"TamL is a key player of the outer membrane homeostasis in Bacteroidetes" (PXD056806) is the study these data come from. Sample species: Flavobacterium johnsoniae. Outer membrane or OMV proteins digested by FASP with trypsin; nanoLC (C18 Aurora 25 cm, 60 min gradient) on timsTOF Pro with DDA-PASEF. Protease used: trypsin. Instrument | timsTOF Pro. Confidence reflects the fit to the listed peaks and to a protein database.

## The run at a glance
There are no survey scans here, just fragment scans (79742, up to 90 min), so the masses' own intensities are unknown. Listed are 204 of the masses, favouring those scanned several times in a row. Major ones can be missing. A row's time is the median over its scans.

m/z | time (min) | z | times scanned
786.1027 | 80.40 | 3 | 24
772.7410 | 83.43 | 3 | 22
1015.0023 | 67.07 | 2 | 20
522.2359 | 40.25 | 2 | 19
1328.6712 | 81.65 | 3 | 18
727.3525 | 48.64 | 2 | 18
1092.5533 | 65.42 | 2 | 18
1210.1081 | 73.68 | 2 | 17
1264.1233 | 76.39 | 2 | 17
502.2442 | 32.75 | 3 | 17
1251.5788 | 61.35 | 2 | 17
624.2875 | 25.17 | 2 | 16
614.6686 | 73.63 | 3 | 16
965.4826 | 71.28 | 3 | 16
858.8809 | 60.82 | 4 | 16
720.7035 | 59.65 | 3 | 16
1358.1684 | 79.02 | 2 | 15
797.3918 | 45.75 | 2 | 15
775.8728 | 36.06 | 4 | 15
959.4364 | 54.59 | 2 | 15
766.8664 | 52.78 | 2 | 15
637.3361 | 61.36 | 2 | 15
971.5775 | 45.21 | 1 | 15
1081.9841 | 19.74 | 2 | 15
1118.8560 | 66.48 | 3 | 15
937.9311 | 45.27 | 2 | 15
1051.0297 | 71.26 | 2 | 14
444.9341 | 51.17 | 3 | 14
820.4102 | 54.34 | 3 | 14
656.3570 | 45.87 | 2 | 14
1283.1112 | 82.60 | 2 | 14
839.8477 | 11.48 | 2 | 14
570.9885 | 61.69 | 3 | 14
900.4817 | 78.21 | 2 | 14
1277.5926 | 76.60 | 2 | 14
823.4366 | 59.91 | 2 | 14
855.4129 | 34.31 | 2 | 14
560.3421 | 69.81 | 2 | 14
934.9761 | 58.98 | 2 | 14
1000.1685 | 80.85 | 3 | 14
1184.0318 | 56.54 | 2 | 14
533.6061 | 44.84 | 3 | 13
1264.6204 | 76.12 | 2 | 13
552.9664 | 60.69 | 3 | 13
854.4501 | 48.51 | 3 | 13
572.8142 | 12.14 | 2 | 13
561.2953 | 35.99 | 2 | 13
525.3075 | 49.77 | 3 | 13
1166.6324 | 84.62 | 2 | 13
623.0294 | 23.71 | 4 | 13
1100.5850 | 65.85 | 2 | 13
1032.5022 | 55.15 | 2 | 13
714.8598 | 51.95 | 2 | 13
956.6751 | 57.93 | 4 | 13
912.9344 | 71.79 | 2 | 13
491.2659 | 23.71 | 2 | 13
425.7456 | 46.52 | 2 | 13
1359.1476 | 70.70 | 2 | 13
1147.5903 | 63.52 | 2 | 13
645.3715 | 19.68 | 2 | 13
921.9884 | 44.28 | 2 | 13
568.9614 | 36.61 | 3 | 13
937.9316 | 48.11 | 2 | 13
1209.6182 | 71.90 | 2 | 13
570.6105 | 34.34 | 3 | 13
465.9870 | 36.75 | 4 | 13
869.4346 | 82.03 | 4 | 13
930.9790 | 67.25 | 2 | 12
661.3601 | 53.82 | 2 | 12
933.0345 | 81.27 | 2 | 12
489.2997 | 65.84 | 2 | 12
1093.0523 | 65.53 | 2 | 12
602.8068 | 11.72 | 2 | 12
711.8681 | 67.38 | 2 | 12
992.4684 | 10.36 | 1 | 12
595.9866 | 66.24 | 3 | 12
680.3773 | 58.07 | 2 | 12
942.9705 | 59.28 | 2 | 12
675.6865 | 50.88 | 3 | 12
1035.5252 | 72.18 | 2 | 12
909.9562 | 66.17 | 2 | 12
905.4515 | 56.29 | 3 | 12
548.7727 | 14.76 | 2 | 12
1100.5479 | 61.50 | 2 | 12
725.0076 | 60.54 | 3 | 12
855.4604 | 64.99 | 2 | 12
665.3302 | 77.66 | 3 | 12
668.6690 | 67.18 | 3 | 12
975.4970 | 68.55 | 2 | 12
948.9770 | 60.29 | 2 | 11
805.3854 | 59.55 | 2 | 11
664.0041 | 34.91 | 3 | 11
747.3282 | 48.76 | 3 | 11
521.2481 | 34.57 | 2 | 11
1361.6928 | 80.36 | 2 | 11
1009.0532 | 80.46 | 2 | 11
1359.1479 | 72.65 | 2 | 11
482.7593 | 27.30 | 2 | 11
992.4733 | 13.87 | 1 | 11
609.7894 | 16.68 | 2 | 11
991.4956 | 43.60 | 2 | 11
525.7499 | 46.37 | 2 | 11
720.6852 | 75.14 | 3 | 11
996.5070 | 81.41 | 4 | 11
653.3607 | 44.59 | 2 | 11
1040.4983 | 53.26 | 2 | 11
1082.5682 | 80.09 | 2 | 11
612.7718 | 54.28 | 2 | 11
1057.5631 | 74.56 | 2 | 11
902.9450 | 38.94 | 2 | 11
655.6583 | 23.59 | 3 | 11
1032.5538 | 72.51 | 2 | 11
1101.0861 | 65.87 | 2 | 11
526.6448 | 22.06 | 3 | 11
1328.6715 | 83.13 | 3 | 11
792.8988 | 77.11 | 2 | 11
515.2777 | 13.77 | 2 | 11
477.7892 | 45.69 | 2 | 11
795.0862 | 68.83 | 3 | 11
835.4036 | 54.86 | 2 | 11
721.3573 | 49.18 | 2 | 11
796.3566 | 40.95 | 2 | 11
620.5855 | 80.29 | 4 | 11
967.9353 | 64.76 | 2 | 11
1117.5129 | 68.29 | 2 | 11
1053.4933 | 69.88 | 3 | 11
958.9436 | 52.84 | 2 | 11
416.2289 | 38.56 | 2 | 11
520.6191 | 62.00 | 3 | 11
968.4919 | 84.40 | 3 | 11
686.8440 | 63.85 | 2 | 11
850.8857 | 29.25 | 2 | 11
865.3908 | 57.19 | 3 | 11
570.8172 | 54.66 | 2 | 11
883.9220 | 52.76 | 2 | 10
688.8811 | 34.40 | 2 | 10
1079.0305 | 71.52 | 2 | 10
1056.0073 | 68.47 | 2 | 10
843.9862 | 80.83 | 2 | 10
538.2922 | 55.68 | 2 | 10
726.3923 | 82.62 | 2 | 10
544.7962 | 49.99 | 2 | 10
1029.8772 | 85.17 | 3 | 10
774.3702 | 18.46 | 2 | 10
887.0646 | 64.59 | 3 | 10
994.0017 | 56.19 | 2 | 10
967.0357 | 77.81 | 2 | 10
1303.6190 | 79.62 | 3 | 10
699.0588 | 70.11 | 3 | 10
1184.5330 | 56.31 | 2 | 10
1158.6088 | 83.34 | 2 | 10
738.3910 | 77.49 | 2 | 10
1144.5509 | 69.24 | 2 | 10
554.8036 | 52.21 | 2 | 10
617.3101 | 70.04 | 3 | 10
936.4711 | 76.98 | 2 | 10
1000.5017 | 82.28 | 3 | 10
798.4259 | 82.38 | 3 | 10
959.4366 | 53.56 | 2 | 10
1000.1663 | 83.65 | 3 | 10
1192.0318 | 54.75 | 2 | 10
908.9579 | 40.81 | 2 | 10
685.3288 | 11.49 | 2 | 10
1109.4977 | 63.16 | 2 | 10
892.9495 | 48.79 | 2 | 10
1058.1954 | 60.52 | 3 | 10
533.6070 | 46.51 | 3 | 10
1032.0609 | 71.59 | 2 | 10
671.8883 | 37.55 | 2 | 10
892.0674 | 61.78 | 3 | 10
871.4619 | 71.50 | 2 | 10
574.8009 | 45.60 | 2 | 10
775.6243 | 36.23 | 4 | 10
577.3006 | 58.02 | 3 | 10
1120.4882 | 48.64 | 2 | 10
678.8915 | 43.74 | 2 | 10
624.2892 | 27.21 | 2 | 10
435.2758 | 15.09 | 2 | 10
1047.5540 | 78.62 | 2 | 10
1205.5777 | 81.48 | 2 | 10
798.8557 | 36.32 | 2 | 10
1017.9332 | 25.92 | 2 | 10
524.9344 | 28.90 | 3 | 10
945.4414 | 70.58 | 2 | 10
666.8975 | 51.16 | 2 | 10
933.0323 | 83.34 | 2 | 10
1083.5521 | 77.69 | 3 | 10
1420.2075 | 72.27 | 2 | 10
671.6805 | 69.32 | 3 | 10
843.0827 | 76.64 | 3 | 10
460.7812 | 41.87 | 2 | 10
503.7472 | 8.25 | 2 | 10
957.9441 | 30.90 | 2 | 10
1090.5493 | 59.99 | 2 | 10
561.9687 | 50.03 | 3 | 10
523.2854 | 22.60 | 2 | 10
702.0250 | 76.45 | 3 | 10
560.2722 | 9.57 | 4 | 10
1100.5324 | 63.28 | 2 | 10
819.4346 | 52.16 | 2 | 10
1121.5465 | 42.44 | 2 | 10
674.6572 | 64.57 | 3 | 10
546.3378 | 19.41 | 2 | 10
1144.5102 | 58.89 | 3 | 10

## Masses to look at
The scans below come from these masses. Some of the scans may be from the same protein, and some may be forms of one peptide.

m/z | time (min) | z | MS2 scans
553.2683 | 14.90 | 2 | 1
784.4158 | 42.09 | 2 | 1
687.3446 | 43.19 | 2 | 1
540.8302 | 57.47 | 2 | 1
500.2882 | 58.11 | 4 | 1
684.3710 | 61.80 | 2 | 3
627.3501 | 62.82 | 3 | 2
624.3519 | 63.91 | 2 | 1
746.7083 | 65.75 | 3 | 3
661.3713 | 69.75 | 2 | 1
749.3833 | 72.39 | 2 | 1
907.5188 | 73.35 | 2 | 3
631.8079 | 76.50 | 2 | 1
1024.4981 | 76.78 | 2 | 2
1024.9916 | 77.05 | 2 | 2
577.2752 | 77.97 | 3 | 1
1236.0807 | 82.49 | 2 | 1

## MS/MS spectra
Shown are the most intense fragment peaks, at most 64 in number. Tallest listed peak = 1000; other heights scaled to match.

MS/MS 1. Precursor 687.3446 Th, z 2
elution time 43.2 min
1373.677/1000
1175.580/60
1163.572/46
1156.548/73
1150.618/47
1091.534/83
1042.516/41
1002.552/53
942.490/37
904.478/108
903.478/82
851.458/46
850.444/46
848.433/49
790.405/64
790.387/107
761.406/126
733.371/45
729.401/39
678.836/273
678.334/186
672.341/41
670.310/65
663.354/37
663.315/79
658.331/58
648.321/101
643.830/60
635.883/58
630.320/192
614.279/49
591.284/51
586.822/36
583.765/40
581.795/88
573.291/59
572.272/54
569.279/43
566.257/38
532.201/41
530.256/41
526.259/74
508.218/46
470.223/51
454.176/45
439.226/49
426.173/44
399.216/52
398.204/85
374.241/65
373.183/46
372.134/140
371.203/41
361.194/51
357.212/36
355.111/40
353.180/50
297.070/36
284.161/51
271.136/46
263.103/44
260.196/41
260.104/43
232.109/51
Potential peptides: {"NPC[+57.0215]VIDETANLK": 0.99}
Peak assignments: [(260.20, "y2"), (355.11, "b3-NH3"), (357.21, "y3-NH3"), (372.13, "b3"), (374.24, "y3"), (454.18, "b4-NH3"), (581.80, "y10²⁺"), (630.32, "y11²⁺"), (658.33, "y6-NH3"), (678.33, "precursor-H2O²⁺"), (678.84, "precursor-NH3²⁺"), (790.39, "y7"), (903.48, "y8"), (1002.55, "y9"), (1373.68, "precursor")]

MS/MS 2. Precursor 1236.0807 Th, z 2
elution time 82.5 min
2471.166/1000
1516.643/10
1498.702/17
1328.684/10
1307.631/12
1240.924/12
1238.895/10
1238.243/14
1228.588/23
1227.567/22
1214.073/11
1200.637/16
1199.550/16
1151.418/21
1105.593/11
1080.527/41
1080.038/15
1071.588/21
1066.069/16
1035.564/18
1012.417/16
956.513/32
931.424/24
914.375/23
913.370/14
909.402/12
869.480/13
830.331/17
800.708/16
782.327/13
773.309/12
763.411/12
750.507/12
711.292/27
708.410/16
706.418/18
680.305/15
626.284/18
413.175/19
Potential peptides: {"ENAPSPDAMVMQMISYPYTVVK": 0.90}
Peak assignments: [(706.42, "y6"), (711.29, "b7"), (782.33, "b8"), (869.48, "y7"), (913.37, "b9"), (956.51, "y8"), (1200.64, "y10"), (1227.57, "precursor-NH3²⁺"), (1328.68, "y11"), (2471.17, "precursor")]

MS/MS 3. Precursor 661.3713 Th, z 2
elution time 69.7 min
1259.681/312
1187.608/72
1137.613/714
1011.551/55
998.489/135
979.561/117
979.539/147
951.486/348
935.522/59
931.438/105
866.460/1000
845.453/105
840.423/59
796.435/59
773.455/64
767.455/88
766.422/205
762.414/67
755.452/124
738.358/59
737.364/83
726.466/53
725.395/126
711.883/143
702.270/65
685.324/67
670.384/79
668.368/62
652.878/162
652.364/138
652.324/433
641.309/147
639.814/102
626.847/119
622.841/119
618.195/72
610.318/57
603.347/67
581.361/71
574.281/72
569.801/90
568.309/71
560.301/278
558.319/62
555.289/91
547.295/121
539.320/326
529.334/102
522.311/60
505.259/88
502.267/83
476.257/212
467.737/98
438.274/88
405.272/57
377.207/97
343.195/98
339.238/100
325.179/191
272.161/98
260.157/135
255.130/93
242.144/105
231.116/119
Potential peptides: {"AIGTLTLFQTEK": 0.99}
Peak assignments: [(272.16, "int. IGT"), (343.20, "b4"), (377.21, "y3"), (438.27, "b5-H2O"), (505.26, "y4"), (539.32, "b6-H2O"), (560.30, "y10-H2O²⁺"), (652.32, "y5"), (652.36, "precursor-H2O²⁺"), (866.46, "y7"), (979.54, "y8"), (1137.61, "y10")]

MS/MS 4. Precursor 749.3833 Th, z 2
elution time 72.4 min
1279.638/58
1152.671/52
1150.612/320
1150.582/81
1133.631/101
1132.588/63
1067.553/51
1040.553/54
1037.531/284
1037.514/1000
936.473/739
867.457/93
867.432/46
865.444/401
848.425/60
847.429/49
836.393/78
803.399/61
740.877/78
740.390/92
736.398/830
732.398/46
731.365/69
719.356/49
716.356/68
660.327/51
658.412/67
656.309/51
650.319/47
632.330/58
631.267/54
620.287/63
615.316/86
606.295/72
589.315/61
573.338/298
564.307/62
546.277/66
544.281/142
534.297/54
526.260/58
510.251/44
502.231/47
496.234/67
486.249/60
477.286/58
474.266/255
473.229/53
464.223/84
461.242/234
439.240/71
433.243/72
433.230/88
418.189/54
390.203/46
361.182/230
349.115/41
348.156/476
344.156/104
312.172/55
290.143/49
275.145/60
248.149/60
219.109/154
Potential peptides: {"AFELTAEYVIADR": 0.99}
Peak assignments: [(219.11, "b2"), (290.14, "y2"), (344.16, "y3-NH3"), (348.16, "b3"), (361.18, "y3"), (390.20, "int. FEL"), (433.23, "y7²⁺"), (433.24, "a4"), (461.24, "b4"), (474.27, "y4"), (544.28, "b5-H2O"), (573.34, "y5"), (615.32, "b6-H2O"), (736.40, "y6"), (740.39, "precursor-H2O²⁺"), (740.88, "precursor-NH3²⁺"), (847.43, "y7-H2O"), (848.43, "y7-NH3"), (865.44, "y7"), (936.47, "y8"), (1037.53, "y9"), (1132.59, "y10-H2O"), (1150.61, "y10"), (1279.64, "y11")]

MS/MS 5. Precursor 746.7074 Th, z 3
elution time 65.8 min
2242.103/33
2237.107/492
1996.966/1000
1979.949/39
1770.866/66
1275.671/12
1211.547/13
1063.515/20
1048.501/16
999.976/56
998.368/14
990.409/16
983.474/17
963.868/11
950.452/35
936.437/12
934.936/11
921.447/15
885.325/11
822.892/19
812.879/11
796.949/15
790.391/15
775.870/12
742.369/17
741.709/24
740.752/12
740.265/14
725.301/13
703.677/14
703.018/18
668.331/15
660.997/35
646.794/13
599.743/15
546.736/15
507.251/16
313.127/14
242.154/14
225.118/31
Potential peptides: no confident match

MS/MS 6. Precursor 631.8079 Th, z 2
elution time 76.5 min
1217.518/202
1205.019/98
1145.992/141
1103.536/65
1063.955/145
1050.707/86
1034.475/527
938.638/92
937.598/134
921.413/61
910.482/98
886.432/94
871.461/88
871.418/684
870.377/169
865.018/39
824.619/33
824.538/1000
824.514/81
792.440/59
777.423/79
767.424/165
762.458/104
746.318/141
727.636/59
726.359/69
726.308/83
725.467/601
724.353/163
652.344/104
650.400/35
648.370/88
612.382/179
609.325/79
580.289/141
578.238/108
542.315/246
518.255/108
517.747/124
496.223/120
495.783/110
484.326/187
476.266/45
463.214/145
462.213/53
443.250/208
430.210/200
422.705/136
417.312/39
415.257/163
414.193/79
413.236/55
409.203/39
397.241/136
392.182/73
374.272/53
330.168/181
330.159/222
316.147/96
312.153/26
Potential peptides: {"DLYFDLSFDK": 0.90}
Peak assignments: [(392.18, "b3"), (409.20, "y3"), (517.75, "y8²⁺"), (609.33, "y5"), (724.35, "y6"), (871.42, "y7"), (1034.48, "y8")]

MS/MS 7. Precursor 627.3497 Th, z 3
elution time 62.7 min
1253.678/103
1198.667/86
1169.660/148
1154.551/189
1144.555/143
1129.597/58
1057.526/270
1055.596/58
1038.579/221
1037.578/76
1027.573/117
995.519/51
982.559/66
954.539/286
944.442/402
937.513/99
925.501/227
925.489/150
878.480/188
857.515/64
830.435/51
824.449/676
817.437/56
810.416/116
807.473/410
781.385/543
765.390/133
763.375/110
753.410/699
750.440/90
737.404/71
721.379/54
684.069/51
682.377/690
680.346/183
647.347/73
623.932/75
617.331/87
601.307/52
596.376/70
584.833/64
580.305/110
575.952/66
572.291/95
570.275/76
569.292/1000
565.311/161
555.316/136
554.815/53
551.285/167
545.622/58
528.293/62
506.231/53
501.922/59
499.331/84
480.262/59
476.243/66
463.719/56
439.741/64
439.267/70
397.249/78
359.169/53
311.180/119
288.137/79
Potential peptides: no reliable match
A peptide near this m/z would explain some peaks: VKPNPTIGFTAALGTTYK (3+, m/z 627.02): b4 439.27, y5 569.29, y6 682.38, y7 753.41, b8 807.47, y8 824.45, y9 925.50, b9 954.54, y11 1129.60

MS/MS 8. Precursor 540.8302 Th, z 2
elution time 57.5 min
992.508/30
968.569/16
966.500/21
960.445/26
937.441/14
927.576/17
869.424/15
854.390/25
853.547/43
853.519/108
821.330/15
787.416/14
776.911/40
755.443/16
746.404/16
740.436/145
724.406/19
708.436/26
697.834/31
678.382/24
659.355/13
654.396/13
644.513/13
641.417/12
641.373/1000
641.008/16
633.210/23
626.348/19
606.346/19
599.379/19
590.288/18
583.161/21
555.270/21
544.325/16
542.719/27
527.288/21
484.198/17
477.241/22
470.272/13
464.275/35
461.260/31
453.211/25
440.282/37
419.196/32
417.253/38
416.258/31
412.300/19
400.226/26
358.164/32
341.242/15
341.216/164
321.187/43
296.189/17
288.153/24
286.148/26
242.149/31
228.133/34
Potential peptides: {"INLVPQIQR": 0.99}
Peak assignments: [(228.13, "b2"), (242.15, "int. QI"), (286.15, "y2-NH3"), (321.19, "y5²⁺"), (341.22, "b3"), (416.26, "y3"), (440.28, "b4"), (527.29, "y4-NH3"), (544.33, "y4"), (641.37, "y5"), (740.44, "y6"), (853.52, "y7")]

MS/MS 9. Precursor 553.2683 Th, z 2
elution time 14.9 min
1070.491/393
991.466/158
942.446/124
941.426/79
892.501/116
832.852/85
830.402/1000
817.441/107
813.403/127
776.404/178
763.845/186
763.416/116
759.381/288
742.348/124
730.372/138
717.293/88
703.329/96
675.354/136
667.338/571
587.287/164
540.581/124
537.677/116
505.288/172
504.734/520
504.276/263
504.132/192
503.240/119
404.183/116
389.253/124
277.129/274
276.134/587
Potential peptides: {"FQYYDGGKK": 0.99}
Peak assignments: [(276.13, "b2"), (389.25, "y4"), (504.28, "y5"), (667.34, "y6"), (717.29, "b5"), (830.40, "y7")]

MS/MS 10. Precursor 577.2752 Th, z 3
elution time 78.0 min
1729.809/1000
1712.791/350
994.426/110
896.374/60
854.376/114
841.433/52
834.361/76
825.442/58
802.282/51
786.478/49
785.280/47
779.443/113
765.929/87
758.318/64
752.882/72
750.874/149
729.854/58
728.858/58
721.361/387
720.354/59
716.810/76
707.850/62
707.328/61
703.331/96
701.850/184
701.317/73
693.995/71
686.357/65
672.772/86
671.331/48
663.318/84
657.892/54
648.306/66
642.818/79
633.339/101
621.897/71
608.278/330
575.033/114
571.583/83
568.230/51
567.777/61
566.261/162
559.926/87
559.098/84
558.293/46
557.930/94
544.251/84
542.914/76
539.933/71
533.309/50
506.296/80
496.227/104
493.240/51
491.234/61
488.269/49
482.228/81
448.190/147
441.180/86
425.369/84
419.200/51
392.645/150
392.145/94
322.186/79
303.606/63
Potential peptides: no peptide assigned

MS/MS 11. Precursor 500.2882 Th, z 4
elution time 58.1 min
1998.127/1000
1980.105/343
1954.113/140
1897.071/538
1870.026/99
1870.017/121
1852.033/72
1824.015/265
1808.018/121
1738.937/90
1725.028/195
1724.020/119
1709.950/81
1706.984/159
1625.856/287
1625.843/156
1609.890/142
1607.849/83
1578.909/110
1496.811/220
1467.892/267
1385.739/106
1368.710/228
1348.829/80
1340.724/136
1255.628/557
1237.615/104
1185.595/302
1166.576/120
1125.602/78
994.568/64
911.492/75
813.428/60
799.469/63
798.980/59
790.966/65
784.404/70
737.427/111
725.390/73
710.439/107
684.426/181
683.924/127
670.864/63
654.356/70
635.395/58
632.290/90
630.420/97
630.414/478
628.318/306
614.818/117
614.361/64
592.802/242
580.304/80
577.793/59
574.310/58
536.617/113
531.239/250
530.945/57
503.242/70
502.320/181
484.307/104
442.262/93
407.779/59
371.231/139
Potential peptides: no peptide assigned

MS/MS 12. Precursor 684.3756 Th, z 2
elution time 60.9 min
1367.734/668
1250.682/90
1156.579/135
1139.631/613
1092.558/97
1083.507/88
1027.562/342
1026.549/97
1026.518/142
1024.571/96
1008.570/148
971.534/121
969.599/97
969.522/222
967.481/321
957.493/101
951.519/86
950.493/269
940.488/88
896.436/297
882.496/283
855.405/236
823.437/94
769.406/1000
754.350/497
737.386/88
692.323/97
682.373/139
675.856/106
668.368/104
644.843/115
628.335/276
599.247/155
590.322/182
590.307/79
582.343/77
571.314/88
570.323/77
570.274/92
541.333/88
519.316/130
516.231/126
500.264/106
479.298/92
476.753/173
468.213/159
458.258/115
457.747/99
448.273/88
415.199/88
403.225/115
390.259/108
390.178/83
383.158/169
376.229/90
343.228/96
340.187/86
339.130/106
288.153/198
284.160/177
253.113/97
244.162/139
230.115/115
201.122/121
Potential peptides: {"VELGSLSYASTIK": 0.99}
Peak assignments: [(201.12, "a2"), (343.23, "y3-H2O"), (448.27, "y4"), (476.75, "y9-NH3²⁺"), (519.32, "y5"), (570.32, "y11²⁺"), (668.37, "b7-H2O"), (675.86, "precursor-NH3²⁺"), (682.37, "y6"), (769.41, "y7"), (882.50, "y8"), (951.52, "y9-H2O"), (969.52, "y9"), (1026.55, "y10"), (1139.63, "y11"), (1250.68, "y12-H2O"), (1367.73, "precursor")]

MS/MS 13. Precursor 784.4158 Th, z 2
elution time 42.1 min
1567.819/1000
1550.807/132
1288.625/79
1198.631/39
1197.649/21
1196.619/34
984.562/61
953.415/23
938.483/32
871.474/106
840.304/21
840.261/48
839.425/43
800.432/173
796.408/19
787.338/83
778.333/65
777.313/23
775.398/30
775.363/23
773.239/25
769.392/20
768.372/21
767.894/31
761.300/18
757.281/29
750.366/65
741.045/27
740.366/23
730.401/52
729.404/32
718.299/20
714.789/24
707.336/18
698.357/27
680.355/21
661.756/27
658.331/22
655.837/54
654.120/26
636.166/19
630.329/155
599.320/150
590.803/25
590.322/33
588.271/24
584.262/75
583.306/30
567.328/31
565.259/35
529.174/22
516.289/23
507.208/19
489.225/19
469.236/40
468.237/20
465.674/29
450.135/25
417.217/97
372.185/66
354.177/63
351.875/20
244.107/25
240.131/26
Potential peptides: {"VGTNPDLAAVNVQNR": 0.99}
Peak assignments: [(240.13, "b3-H2O"), (354.18, "b4-H2O"), (372.19, "b4"), (417.22, "y3"), (469.24, "b5"), (516.29, "y4"), (584.26, "b6"), (630.33, "y5"), (655.84, "y12²⁺"), (729.40, "y6"), (750.37, "b8-H2O"), (768.37, "b8"), (775.40, "precursor-H2O²⁺"), (800.43, "y7"), (839.43, "b9"), (871.47, "y8"), (938.48, "b10"), (984.56, "y9"), (1196.62, "y11"), (1567.82, "precursor")]

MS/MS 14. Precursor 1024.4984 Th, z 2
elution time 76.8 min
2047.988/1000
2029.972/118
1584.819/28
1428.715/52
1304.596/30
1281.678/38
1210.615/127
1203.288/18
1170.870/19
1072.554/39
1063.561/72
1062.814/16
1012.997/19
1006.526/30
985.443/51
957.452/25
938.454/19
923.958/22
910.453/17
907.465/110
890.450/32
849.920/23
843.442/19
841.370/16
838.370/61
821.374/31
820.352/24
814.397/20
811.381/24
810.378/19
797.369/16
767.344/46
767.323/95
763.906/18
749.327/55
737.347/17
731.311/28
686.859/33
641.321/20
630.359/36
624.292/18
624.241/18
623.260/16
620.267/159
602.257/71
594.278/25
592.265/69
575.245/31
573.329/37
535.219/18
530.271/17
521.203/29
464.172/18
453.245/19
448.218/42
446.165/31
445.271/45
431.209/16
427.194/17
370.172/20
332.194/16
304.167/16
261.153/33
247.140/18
Potential peptides: {"GSGDFGVFAFGVYNGQIANK": 0.99}
Peak assignments: [(261.15, "y2"), (304.17, "int. FGV"), (332.19, "y3"), (445.27, "y4"), (446.17, "b5-H2O"), (464.17, "b5"), (521.20, "b6"), (573.33, "y5"), (602.26, "b7-H2O"), (620.27, "b7"), (630.36, "y6"), (641.32, "y12²⁺"), (749.33, "b8-H2O"), (767.34, "b8"), (810.38, "a9"), (820.35, "b9-H2O"), (838.37, "b9"), (890.45, "y8-NH3"), (907.47, "y8"), (923.96, "y17²⁺"), (957.45, "a10"), (985.44, "b10"), (1006.53, "y9"), (1063.56, "y10"), (1210.62, "y11"), (1281.68, "y12"), (1304.60, "b13"), (1428.72, "y13"), (1584.82, "y15"), (2047.99, "precursor")]

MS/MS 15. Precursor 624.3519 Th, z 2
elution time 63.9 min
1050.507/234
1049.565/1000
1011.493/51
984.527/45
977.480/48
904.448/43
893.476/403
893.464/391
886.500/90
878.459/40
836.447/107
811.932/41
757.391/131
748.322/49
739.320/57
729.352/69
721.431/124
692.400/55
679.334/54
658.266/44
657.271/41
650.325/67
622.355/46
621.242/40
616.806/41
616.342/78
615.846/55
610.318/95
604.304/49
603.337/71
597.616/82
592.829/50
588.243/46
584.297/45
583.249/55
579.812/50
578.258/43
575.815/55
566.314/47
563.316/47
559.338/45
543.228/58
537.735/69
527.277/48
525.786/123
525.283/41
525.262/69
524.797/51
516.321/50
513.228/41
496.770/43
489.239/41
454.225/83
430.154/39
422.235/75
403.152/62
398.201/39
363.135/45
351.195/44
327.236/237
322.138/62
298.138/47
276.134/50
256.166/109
Potential peptides: {"VVGVGDVTVFGAK": 0.99}
Peak assignments: [(256.17, "b3"), (276.13, "int. FGA"), (422.24, "y4"), (496.77, "y10²⁺"), (525.28, "y11²⁺"), (527.28, "b6"), (566.31, "y12-NH3²⁺"), (615.85, "precursor-NH3²⁺"), (622.36, "y6"), (721.43, "y7"), (836.45, "y8"), (893.48, "y9"), (1049.57, "y11")]

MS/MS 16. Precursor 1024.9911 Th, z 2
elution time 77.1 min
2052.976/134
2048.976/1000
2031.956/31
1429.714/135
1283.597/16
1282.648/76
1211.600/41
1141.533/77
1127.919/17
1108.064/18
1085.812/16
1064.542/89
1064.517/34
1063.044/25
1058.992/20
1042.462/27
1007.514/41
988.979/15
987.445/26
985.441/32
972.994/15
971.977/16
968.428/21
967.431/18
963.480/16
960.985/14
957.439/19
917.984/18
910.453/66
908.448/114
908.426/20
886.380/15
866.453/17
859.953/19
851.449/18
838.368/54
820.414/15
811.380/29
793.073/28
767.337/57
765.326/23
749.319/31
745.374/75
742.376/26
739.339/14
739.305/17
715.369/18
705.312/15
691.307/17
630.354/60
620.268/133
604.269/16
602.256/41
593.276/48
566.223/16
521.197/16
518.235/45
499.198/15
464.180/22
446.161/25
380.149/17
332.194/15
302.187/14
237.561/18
Compared with scan 14, this peptide measures about 0.99 Da heavier. The peaks in common include scan 14's b5, b6, b7, b8, b9, b10, y3 and y6. Moved by the same mass: scan 14's y8 to 908.45, y9 to 1007.51, y10 to 1064.54, y11 to 1211.60, y12 to 1282.65.
Potential peptides: {"GSGDFGVFAFGVYN[+0.9840]GQIANK": 0.98}
Peak assignments: [(332.19, "y3"), (446.16, "b5-H2O"), (464.18, "b5"), (521.20, "b6"), (602.26, "b7-H2O"), (620.27, "b7"), (630.35, "y6"), (715.37, "y13²⁺"), (739.34, "a8"), (745.37, "y7"), (749.32, "b8-H2O"), (767.34, "b8"), (838.37, "b9"), (908.45, "y8"), (967.43, "b10-H2O"), (968.43, "b10-H2O+i"), (985.44, "b10"), (1007.51, "y9"), (1042.46, "b11"), (1064.54, "y10"), (1141.53, "b12"), (1211.60, "y11"), (1282.65, "y12"), (1429.71, "y13"), (2048.98, "precursor")]

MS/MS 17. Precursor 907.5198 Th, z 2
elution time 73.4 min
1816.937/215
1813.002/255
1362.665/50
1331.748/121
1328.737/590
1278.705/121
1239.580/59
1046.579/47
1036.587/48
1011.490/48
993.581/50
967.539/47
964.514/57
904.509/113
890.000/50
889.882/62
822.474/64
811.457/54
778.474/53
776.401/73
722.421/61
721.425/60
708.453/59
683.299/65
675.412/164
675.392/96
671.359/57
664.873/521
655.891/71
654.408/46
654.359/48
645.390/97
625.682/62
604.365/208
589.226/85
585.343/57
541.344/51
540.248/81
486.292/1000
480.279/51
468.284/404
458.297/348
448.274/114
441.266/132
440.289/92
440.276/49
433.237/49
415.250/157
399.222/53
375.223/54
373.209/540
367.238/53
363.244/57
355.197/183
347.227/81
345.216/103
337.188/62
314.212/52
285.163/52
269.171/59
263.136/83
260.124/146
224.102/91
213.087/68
Potential peptides: {"ATSLLPVEVTQAGVTVTK": 0.99}
Peak assignments: [(260.12, "b3"), (345.22, "a4"), (347.23, "y3"), (355.20, "b4-H2O"), (373.21, "b4"), (448.27, "y4"), (458.30, "a5"), (468.28, "b5-H2O"), (486.29, "b5"), (604.37, "y6"), (664.87, "y13²⁺"), (675.41, "y7"), (721.43, "y14²⁺"), (811.46, "b8"), (904.51, "y9"), (1328.74, "y13")]

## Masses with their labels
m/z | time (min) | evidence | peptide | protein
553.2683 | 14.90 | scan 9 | FQYYDGGKK | Phosphate-selective porin O and P (A0A1M7EWZ4)
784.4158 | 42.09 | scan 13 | VGTNPDLAAVNVQNR | Transporter, hydrophobe/amphiphile efflux-1 (HAE1) family (A5FCD3)
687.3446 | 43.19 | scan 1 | NPC[+57.0215]VIDETANLK | Aldehyde dehydrogenase (A0A1M6XF34)
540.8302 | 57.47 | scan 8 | INLVPQIQR | Transporter, hydrophobe/amphiphile efflux-1 (HAE1) family (A5FCD3)
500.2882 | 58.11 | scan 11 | not assigned | -
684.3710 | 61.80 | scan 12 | VELGSLSYASTIK | Transporter, hydrophobe/amphiphile efflux-1 (HAE1) family (A5FCD3)
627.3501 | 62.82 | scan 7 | not assigned | -
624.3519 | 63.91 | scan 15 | VVGVGDVTVFGAK | Transporter, hydrophobe/amphiphile efflux-1 (HAE1) family (A5FCD3)
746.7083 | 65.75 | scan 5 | not assigned | -
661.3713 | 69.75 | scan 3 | AIGTLTLFQTEK | Acetyltransferase (GNAT) domain-containing protein (A0A1M5QKG8)
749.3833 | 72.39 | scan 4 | AFELTAEYVIADR | Phosphate-selective porin O and P (A0A1M7EWZ4)
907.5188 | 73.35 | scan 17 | ATSLLPVEVTQAGVTVTK | Transporter, hydrophobe/amphiphile efflux-1 (HAE1) family (A5FCD3)
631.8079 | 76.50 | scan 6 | DLYFDLSFDK | Phosphate-selective porin O and P (A0A1M7EWZ4)
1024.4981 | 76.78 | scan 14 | GSGDFGVFAFGVYNGQIANK | Phosphate-selective porin O and P (A0A1M7EWZ4)
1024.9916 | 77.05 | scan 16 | GSGDFGVFAFGVYN[+0.9840]GQIANK | Phosphate-selective porin O and P (A0A1M7EWZ4)
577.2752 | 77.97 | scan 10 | not assigned | -
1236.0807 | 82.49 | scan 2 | ENAPSPDAMVMQMISYPYTVVK | PrcB C-terminal (A0A1M6XRW0)

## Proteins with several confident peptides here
- Scans 4, 6, 9, 14 and 16: 4 peptides of Phosphate-selective porin O and P (SAMN05444388_11164, A0A1M7EWZ4). These scans cover residues 145-154, 224-243, 362-370 and 394-406 of its 431 residues.
- Scans 8, 12, 13, 15 and 17: 5 peptides of Transporter, hydrophobe/amphiphile efflux-1 (HAE1) family (Fjoh_4131, A5FCD3). These scans cover residues 96-110, 114-131, 160-181 and 266-278 of its 1057 residues.